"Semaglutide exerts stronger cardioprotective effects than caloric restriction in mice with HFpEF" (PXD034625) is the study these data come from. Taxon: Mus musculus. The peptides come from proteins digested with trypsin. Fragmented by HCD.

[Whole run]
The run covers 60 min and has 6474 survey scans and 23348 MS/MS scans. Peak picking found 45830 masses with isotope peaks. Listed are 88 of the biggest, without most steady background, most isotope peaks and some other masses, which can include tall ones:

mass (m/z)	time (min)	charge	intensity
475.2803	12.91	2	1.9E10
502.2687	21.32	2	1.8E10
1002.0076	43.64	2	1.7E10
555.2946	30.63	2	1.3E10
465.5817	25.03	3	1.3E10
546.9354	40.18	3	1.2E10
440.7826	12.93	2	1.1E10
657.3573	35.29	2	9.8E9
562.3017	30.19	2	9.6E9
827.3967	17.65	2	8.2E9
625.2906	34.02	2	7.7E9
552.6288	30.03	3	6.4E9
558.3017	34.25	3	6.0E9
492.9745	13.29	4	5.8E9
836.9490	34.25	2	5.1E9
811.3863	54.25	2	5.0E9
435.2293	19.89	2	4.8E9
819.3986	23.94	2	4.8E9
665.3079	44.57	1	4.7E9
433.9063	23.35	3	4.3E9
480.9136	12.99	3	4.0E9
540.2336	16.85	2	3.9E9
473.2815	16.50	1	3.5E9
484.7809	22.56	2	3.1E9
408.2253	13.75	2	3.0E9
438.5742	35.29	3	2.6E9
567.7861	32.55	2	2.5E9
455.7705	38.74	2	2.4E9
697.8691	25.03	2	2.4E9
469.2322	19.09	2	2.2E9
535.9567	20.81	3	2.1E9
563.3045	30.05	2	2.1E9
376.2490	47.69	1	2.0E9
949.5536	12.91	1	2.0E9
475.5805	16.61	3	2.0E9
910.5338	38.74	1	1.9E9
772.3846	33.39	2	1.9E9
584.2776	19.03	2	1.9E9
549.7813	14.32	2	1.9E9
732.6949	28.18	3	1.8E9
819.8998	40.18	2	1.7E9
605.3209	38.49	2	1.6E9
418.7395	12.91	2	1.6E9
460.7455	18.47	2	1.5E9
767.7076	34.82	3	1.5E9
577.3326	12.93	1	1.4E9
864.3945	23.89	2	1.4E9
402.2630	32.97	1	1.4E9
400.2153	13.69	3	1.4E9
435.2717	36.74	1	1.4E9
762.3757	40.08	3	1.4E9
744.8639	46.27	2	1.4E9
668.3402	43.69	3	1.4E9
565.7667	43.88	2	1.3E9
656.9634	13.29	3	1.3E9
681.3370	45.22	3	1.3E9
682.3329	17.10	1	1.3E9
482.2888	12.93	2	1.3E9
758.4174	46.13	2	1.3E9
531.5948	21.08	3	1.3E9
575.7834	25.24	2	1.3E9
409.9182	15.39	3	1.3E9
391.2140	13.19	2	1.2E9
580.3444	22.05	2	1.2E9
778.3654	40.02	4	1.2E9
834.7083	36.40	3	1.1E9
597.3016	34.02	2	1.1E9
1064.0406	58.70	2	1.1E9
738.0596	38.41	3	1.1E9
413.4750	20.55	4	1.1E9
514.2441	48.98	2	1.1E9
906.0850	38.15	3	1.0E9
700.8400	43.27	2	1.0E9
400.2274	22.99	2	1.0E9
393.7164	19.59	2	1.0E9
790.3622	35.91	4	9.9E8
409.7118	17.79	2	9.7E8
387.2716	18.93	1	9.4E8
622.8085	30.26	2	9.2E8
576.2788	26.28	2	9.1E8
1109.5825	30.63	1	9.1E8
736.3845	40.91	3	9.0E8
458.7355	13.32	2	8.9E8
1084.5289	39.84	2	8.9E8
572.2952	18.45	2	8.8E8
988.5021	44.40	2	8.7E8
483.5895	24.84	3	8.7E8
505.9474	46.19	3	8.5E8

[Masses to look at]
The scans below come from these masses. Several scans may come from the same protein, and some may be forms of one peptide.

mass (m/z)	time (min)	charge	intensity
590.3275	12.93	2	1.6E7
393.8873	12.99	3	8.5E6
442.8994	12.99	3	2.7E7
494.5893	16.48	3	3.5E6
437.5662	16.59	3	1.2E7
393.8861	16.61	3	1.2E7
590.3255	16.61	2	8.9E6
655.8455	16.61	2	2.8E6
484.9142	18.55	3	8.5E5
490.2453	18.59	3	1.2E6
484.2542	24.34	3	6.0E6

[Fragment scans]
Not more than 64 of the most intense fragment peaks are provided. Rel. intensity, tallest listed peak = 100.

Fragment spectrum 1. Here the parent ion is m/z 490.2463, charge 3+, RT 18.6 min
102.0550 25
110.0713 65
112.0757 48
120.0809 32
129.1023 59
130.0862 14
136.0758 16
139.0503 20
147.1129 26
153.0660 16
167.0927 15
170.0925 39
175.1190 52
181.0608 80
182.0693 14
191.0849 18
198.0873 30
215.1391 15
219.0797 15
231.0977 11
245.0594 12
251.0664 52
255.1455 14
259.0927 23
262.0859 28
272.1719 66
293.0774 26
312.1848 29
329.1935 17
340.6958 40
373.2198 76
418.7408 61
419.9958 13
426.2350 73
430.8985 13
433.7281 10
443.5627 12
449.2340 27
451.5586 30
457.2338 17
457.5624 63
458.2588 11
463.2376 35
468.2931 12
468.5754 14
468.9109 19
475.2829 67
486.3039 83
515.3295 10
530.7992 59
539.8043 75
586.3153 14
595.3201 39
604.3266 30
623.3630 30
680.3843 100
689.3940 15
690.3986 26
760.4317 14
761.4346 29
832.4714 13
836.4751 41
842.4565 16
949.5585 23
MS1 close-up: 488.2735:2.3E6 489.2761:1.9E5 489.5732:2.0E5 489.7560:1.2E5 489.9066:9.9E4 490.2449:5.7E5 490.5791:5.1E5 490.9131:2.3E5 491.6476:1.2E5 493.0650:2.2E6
Best hit: NM(ox)EELK(fo)GHLTPR
Estimated confidence: probable, 90%
Other contenders: none in contention
Annotation:
ion	m/z
y6	680.3843
y4	486.3039
y3	373.2198
y9^2+	539.8043
y8^2+	475.2829
y2	272.1719
Imm-H	110.0713
y7^2+	418.7408
y9-H2O^2+	530.7992
y1	175.1190
y7	836.4751
y6^2+	340.6958
y10-H2O^2+	595.3201
y10^2+	604.3266
b2-CH4SO	198.0873
y5	623.3630
y5^2+	312.1848
b2	262.0859
Imm-E	102.0550
EE internal	259.0927
y8	949.5585
parent-CH4SO^3+	468.9109
LT internal	215.1391
y2-NH3	255.1455
b2-NH3	245.0594
y4-H2O	468.2931
EE-CO internal	231.0977

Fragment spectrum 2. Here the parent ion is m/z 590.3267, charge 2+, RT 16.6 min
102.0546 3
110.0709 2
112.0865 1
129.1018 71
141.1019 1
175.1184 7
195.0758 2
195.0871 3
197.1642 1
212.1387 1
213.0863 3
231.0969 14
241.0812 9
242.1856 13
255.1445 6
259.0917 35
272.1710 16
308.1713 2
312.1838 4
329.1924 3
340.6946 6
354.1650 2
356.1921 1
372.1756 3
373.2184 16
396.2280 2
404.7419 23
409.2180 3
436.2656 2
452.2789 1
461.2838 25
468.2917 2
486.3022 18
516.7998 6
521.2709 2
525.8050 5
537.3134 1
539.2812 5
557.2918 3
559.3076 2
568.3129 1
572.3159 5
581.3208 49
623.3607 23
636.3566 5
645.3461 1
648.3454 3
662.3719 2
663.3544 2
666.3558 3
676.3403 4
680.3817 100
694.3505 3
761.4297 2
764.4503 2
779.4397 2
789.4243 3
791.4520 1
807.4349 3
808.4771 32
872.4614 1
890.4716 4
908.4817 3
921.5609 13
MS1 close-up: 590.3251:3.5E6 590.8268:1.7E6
Relative to scan 1, the neutral mass is about 289.08 Da lighter. Shared peaks include that scan's y1, y2, y3, y4, y5, y5^2+, y6 and y6^2+.
Best hit: EELKGHLTPR
Estimated confidence: secure, 99%
Other contenders: none in contention
Annotation:
ion	m/z
y6	680.3817
parent-H2O^2+	581.3208
b2	259.0917
y7	808.4771
y8^2+	461.2838
y5	623.3607
y7^2+	404.7419
y4	486.3022
y2	272.1710
y3	373.2184
a2	231.0969
LK internal	242.1856
y8	921.5609
b2-H2O	241.0812
y1	175.1184
y2-NH3	255.1445
y6^2+	340.6946
y9-H2O^2+	516.7998
y9^2+	525.8050
b5-H2O	539.2812
y5^2+	312.1838
b8-H2O	890.4716
b6-H2O	676.3403
b7-H2O	789.4243
b5	557.2918
a6	666.3558
b3	372.1756
GHLT internal	409.2180
GH internal	195.0871
b8	908.4817
a1	102.0546
b7	807.4349
b6	694.3505
GHL internal	308.1713
b3-H2O	354.1650
y6-H2O	662.3719
LKGH internal	436.2656
y6-NH3	663.3544
a7	779.4397
y4-H2O	468.2917
y7-NH3^2+	396.2280
Imm-H	110.0709
y7-NH3	791.4520
Imm-R-NH3	112.0865
y8-H2O^2+	452.2789
y3-NH3	356.1921

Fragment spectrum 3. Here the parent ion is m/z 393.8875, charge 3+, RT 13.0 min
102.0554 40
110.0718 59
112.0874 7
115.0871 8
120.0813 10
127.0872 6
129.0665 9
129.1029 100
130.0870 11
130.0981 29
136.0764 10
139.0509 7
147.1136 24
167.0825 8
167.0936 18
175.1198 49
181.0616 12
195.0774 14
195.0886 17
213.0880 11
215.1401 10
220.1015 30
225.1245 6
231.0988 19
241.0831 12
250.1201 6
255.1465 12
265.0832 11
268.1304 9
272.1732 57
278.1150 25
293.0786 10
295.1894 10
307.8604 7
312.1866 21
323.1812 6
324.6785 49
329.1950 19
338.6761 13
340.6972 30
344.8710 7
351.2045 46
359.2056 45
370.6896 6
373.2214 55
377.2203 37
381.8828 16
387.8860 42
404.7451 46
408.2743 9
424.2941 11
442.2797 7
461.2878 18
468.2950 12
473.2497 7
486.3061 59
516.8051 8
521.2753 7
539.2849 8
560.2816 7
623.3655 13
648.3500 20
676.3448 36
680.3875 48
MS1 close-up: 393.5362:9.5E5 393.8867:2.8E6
Same neutral mass as scan 2, in a different charge state, but 4 min earlier. Shared peaks include scan 2's y3, y4, y5, y5^2+, y6, y6^2+, y7^2+ and y8^2+.
Best hit: EELKGHLTPR
Estimated confidence: secure, 99%
Other contenders: none in contention
Annotation:
ion	m/z
Imm-H	110.0718
y4	486.3061
y2	272.1732
y3	373.2214
y1	175.1198
y6	680.3875
y7^2+	404.7451
parent-H2O^3+	387.8860
a1	102.0554
b6-H2O	676.3448
y6^2+	340.6972
y5^2+	312.1866
a2	231.0988
GH-CO internal	167.0936
y8^2+	461.2878
GH internal	195.0886
y5	623.3655
b6-H2O^2+	338.6761
y2-NH3	255.1465
b2-H2O	241.0831
y4-H2O	468.2950
LT internal	215.1401
y9-H2O^2+	516.8051
b5-H2O	539.2849
Imm-R-NH3	112.0874
y8^3+	307.8604

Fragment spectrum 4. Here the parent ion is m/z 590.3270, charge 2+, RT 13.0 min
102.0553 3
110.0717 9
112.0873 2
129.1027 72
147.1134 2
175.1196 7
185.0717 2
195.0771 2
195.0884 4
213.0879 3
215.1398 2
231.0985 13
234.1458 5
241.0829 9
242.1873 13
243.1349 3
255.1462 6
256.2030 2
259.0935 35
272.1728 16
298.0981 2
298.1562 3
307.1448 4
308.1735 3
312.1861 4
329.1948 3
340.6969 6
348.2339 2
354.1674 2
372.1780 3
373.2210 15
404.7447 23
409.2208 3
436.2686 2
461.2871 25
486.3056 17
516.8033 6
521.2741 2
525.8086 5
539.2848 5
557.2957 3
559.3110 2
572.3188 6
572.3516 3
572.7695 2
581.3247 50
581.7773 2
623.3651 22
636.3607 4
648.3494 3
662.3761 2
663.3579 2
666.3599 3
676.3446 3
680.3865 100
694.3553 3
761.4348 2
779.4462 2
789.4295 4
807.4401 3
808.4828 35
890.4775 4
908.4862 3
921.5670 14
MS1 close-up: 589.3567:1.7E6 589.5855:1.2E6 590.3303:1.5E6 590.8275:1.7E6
The same precursor as scan 2, but 4 min earlier. The peaks in common include scan 2's y5^2+, y6, y6^2+, y7, y7^2+, y8, y8^2+ and y9^2+.
Best hit: EELKGHLTPR
Estimated confidence: secure, 99%
Other contenders: none in contention
Annotation:
ion	m/z
y6	680.3865
parent-H2O^2+	581.3247
y7	808.4828
b2	259.0935
y8^2+	461.2871
y7^2+	404.7447
y5	623.3651
y4	486.3056
y2	272.1728
y3	373.2210
y8	921.5670
LK internal	242.1873
a2	231.0985
Imm-H	110.0717
b2-H2O	241.0829
y1	175.1196
y6^2+	340.6969
y9-H2O^2+	516.8033
y2-NH3	255.1462
b5-H2O	539.2848
y9^2+	525.8086
y5^2+	312.1861
b8-H2O	890.4775
b7-H2O	789.4295
GH internal	195.0884
b6-H2O	676.3446
a1	102.0553
EL internal	243.1349
b8	908.4862
b5	557.2957
a6	666.3599
b3	372.1780
GHLT internal	409.2208
b7	807.4401
b6	694.3553
GHL internal	308.1735
b3-H2O	354.1674
y6-NH3	663.3579
LT internal	215.1398
y6-H2O	662.3761
a7	779.4462
LKGH internal	436.2686
Imm-R-NH3	112.0873

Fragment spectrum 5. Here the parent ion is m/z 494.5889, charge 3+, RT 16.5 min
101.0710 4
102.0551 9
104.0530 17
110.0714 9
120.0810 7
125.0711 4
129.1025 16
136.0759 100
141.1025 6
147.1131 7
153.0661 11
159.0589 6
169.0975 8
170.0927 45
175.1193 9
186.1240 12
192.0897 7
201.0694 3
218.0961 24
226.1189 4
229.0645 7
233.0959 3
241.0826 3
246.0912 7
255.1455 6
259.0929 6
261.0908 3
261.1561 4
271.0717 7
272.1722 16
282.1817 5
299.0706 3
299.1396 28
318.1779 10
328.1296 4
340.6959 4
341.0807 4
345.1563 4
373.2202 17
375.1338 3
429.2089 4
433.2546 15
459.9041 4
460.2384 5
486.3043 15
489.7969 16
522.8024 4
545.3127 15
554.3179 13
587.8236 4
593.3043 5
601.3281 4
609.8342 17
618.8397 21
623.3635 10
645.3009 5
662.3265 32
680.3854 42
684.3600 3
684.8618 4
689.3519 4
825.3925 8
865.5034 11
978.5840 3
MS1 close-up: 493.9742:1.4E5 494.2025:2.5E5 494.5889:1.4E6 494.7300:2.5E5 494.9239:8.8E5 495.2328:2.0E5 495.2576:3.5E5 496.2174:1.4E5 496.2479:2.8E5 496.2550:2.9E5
Relative to scan 3, the neutral mass is about 302.10 Da heavier. Recurring here: scan 3's y1, y2, y3, y4, y5, y6 and y6^2+.
Best hit: NMEELK(cam)GHLTPR
Estimated confidence: probable, 90%
Other contenders: none in contention
Annotation:
ion	m/z
y6	680.3854
a2	218.0961
y10^2+	618.8397
y3	373.2202
y10-H2O^2+	609.8342
Imm-M	104.0530
y8^2+	489.7969
y2	272.1722
y7^2+	433.2546
y9-H2O^2+	545.3127
y4	486.3043
y9^2+	554.3179
y7	865.5034
y5	623.3635
Imm-H	110.0714
Imm-E	102.0551
y1	175.1193
b2	246.0912
b2-NH3	229.0645
EE internal	259.0929
y2-NH3	255.1455
y11^2+ M+1	684.8618
y6^2+	340.6959
y11^2+	684.3600
ME internal	261.0908
ME-CO internal	233.0959
y8	978.5840
EE-H2O internal	241.0826
b3	375.1338

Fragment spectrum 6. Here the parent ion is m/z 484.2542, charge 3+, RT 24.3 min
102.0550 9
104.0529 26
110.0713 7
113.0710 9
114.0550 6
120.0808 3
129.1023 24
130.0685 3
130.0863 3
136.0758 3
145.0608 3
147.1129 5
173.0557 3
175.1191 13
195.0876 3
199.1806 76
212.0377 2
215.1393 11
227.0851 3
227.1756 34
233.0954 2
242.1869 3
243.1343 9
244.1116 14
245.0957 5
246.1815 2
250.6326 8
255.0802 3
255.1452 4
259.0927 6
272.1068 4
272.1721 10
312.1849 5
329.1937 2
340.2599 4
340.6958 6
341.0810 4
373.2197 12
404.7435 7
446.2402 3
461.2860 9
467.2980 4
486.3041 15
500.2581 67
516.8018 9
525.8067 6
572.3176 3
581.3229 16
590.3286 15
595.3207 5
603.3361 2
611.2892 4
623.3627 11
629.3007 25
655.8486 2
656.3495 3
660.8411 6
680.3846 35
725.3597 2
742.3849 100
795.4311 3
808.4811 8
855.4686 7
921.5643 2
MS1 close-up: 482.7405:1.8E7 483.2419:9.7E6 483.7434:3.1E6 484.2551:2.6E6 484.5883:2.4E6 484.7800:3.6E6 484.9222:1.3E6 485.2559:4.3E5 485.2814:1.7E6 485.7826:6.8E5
Against scan 5, this peptide measures about 31.00 Da lighter. Shared peaks include that scan's y1, y2, y3, y4, y5, y6 and y6^2+.
Best hit: (+26)-NMEELKGHLTPR
Estimated confidence: probable, 85%
Other contenders: none in contention
Annotation:
ion	m/z
y6	680.3846
Imm-M	104.0529
y10-H2O^2+	581.3229
y4	486.3041
y10^2+	590.3286
a2	244.1116
y1	175.1191
y3	373.2197
y5	623.3627
y2	272.1721
Imm-E	102.0550
y9-H2O^2+	516.8018
y8^2+	461.2860
a1	113.0710
y7	808.4811
Imm-H	110.0713
y7^2+	404.7435
y6^2+	340.6958
y9^2+	525.8067
y5^2+	312.1849
b2	272.1068
y2-NH3	255.1452
b2-NH3	255.0802
y11^2+ M+1	656.3495
y11^2+	655.8486
y8	921.5643

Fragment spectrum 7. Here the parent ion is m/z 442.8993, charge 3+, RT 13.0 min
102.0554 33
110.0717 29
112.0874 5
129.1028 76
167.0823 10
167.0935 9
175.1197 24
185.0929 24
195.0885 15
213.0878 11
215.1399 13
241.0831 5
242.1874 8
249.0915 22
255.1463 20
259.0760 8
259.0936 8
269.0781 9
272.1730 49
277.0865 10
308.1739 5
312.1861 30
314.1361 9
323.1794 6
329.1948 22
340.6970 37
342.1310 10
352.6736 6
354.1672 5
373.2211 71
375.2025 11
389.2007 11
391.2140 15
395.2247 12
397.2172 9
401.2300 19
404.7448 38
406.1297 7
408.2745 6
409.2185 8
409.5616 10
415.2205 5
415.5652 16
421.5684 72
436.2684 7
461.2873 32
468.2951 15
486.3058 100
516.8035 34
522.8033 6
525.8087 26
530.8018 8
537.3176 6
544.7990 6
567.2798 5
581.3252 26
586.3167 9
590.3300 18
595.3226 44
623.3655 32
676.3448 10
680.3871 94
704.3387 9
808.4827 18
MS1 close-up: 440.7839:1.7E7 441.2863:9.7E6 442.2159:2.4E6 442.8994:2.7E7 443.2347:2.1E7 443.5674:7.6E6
Compared with scan 1, the neutral mass is about 142.04 Da lighter. The peaks in common include scan 1's y1, y2, y3, y4, y5, y5^2+, y6 and y6^2+.
Best hit: M(ox)EELKGHLTPR
Estimated confidence: secure, 99%
Other contenders: none in contention
Annotation:
ion	m/z
y4	486.3058
y6	680.3871
parent-CH4SO^3+	421.5684
y3	373.2211
y2	272.1730
y7^2+	404.7448
y6^2+	340.6970
y9-H2O^2+	516.8035
Imm-E	102.0554
y5	623.3655
y8^2+	461.2873
y5^2+	312.1861
Imm-H	110.0717
y10-H2O^2+	581.3252
y9^2+	525.8087
y1	175.1197
a2	249.0915
y2-NH3	255.1463
y7	808.4827
y10^2+	590.3300
GH internal	195.0885
y4-H2O	468.2951
LT internal	215.1399
b2-CH4SO	213.0878
b2	277.0865
b3-CH4SO	342.1310
GH-CO internal	167.0935
b6	704.3387
EE internal	259.0936
GHLT internal	409.2185
b2-H2O	259.0760
LK internal	242.1874
b3	406.1297
LKGH internal	436.2684
b6^2+	352.6736
GHL internal	308.1739
Imm-R-NH3	112.0874
EE-H2O internal	241.0831

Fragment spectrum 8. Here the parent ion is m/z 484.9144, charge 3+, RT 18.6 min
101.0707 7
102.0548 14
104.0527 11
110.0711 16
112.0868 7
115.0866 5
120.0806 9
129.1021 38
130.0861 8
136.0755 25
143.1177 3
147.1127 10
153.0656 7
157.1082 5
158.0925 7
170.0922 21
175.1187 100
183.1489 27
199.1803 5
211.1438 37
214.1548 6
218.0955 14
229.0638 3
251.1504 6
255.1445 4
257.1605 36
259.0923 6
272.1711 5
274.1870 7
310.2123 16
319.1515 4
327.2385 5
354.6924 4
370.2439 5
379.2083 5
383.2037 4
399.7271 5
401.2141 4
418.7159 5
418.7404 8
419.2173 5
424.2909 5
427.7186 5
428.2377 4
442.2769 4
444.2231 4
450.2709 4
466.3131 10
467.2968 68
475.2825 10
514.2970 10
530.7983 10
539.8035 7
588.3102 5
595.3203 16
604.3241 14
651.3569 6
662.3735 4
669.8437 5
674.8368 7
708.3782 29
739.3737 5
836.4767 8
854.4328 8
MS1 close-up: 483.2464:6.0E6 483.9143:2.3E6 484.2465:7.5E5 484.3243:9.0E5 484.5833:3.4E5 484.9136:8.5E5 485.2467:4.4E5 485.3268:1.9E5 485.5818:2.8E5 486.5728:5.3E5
Relative to scan 1, the neutral mass is about 16.00 Da lighter. Recurring here: scan 1's y1, y2, y7, y7^2+, y8^2+, y9^2+ and y10^2+.
Best hit: NMEELKGHLT(fo)PR
Estimated confidence: probable, 90%
Other contenders: none in contention
Annotation:
ion	m/z
y1	175.1187
y6	708.3782
y10-H2O^2+	595.3203
Imm-H	110.0711
Imm-E	102.0548
y10^2+	604.3241
a2	218.0955
Imm-M	104.0527
y4	514.2970
y9-H2O^2+	530.7983
y8^2+	475.2825
y7^2+	418.7404
y7	836.4767
y1-NH3	158.0925
Imm-R-NH3	112.0868
y9^2+	539.8035
y5	651.3569
y11^2+	669.8437
y1-H2O	157.1082
y2	272.1711
y3	401.2141
y6^2+	354.6924
y2-NH3	255.1445
y3-H2O	383.2037
b2-NH3	229.0638

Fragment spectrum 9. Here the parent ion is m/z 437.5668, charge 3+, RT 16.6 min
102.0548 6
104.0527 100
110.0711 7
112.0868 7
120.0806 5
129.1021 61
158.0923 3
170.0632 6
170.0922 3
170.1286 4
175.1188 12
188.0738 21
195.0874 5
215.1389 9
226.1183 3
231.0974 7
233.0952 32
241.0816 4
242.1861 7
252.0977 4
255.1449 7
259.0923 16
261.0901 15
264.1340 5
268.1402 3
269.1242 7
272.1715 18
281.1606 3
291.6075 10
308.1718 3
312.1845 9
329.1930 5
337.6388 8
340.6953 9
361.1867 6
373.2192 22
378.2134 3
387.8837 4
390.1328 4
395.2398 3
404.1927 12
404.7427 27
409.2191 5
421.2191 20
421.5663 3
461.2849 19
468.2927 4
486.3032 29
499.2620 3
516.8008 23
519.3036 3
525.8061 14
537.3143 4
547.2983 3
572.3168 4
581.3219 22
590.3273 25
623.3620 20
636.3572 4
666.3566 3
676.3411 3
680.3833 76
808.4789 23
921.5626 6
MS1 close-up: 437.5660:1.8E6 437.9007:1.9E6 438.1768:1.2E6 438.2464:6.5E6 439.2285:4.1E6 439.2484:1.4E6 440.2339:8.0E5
Relative to scan 7, the neutral mass is about 16.00 Da lighter. Shared peaks include scan 7's y5^2+, y6, y6^2+, y7, y7^2+, y8^2+, y9^2+ and y10^2+. Moved by the same mass: scan 7's b2 to 261.0901, b3 to 390.1328.
Best hit: MEELKGHLTPR
Estimated confidence: secure, 99%
Other contenders: none in contention
Annotation:
ion	m/z
Imm-M	104.0527
y6	680.3833
a2	233.0952
y4	486.3032
y7^2+	404.7427
y10^2+	590.3273
y9-H2O^2+	516.8008
y7	808.4789
y10-H2O^2+	581.3219
y3	373.2192
y5	623.3620
y8^2+	461.2849
y2	272.1715
EE internal	259.0923
b2	261.0901
y9^2+	525.8061
b7-H2O^2+	404.1927
y1	175.1188
LT internal	215.1389
y5^2+	312.1845
y6^2+	340.6953
LK internal	242.1861
Imm-R-NH3	112.0868
EE-CO internal	231.0974
y2-NH3	255.1449
Imm-H	110.0711
Imm-E	102.0548
y8	921.5626
GHLT internal	409.2191
GH internal	195.0874
EE-H2O internal	241.0816
y4-H2O	468.2927
b3	390.1328
y1-NH3	158.0923
GHL internal	308.1718

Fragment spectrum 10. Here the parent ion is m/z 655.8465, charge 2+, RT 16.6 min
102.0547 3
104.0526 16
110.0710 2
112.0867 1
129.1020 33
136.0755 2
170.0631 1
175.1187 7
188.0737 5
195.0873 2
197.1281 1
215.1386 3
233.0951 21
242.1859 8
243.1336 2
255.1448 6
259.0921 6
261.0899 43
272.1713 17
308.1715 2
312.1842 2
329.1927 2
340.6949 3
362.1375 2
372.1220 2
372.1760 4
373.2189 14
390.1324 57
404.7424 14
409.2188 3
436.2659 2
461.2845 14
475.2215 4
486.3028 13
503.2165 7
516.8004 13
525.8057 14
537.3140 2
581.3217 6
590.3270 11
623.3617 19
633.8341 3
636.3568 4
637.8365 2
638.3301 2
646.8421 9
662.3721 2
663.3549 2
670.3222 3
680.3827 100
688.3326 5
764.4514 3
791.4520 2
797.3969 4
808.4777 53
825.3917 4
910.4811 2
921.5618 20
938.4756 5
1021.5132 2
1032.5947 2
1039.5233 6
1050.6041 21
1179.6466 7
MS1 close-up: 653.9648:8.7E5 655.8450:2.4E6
Same neutral mass as scan 9, in a different charge state and at about the same time. The peaks in common include scan 9's y6, y6^2+, y7, y7^2+, y8, y8^2+, y9^2+ and y10^2+.
Best hit: MEELKGHLTPR
Estimated confidence: secure, 99%
Other contenders: none in contention
Annotation:
ion	m/z
y6	680.3827
b3	390.1324
y7	808.4777
b2	261.0899
a2	233.0951
y9	1050.6041
y8	921.5618
y5	623.3617
y2	272.1713
Imm-M	104.0526
y3	373.2189
y8^2+	461.2845
y7^2+	404.7424
y9^2+	525.8057
y9-H2O^2+	516.8004
y4	486.3028
y10^2+	590.3270
parent-H2O^2+	646.8421
LK internal	242.1859
b4	503.2165
y10	1179.6466
y1	175.1187
EE internal	259.0921
y10-H2O^2+	581.3217
y2-NH3	255.1448
b9	1039.5233
b8	938.4756
b6	688.3326
a7	797.3969
b7	825.3917
a4	475.2215
EEL internal	372.1760
y6^2+	340.6949
LT internal	215.1386
GHLT internal	409.2188
b6-H2O	670.3222
Imm-E	102.0547
a8	910.4811
Imm-H	110.0710
GHL internal	308.1715
a3	362.1375
b9-H2O	1021.5132
GH internal	195.0873
y5^2+	312.1842
y7-NH3	791.4520
y6-NH3	663.3549
y9-H2O	1032.5947
y6-H2O	662.3721
b3-H2O	372.1220
LKGH internal	436.2659
EL internal	243.1336
Imm-R-NH3	112.0867
LT-H2O internal	197.1281

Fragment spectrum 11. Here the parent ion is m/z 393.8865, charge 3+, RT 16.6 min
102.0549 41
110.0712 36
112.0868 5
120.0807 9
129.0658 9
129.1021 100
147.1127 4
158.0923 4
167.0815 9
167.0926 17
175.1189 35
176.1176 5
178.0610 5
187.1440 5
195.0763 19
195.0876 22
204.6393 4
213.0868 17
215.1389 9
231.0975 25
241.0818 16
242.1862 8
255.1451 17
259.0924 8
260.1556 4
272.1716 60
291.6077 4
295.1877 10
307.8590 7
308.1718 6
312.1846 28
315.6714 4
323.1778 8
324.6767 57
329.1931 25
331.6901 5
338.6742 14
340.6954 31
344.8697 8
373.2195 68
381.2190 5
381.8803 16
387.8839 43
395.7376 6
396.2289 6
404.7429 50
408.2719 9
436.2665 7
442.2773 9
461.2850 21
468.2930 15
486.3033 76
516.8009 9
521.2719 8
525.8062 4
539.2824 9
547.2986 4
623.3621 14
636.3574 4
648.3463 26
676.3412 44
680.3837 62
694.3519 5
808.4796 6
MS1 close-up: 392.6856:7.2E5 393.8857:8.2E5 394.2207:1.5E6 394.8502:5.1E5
The same neutral mass as scan 2, in a different charge state and at about the same time. Recurring here: scan 2's y5, y5^2+, y6, y6^2+, y7, y7^2+, y8^2+ and y9^2+.
Best hit: EELKGHLTPR
Estimated confidence: secure, 99%
Other contenders: none in contention
Annotation:
ion	m/z
y4	486.3033
y3	373.2195
y6	680.3837
y2	272.1716
y7^2+	404.7429
b6-H2O	676.3412
parent-H2O^3+	387.8839
a1	102.0549
Imm-H	110.0712
y1	175.1189
y6^2+	340.6954
y5^2+	312.1846
a2	231.0975
GH internal	195.0876
y8^2+	461.2850
GH-CO internal	167.0926
y2-NH3	255.1451
b2-H2O	241.0818
y4-H2O	468.2930
b6-H2O^2+	338.6742
y5	623.3621
b5-H2O	539.2824
y9-H2O^2+	516.8009
LT internal	215.1389
b2	259.0924
LK internal	242.1862
y8^3+	307.8590
LKGH internal	436.2665
y7-NH3^2+	396.2289
y7	808.4796
y7-H2O^2+	395.7376
GHL internal	308.1718
Imm-R-NH3	112.0868
LT-CO internal	187.1440
y6-H2O^2+	331.6901
b6	694.3519
y1-NH3	158.0923
y9^2+	525.8062

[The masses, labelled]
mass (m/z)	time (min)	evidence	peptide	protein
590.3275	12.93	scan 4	EELKGHLTPR	Apoa4
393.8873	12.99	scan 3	EELKGHLTPR	Apoa4
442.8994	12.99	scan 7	M(ox)EELKGHLTPR	Apoa4
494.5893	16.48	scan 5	NMEELK(cam)GHLTPR	Apoa4
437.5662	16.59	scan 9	MEELKGHLTPR	Apoa4
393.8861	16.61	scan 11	EELKGHLTPR	Apoa4
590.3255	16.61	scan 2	EELKGHLTPR	Apoa4
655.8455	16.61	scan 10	MEELKGHLTPR	Apoa4
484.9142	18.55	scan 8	NMEELKGHLT(fo)PR	Apoa4
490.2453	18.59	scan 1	NM(ox)EELK(fo)GHLTPR	Apoa4
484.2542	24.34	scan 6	(+26)-NMEELKGHLTPR	Apoa4

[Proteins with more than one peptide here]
- Scans 1, 2, 3, 4, 5, 6, 7, 8, 9, 10 and 11: 3 peptides of Apolipoprotein A-IV (Apoa4, P06728). These scans cover residues 193-204 of its 395 residues.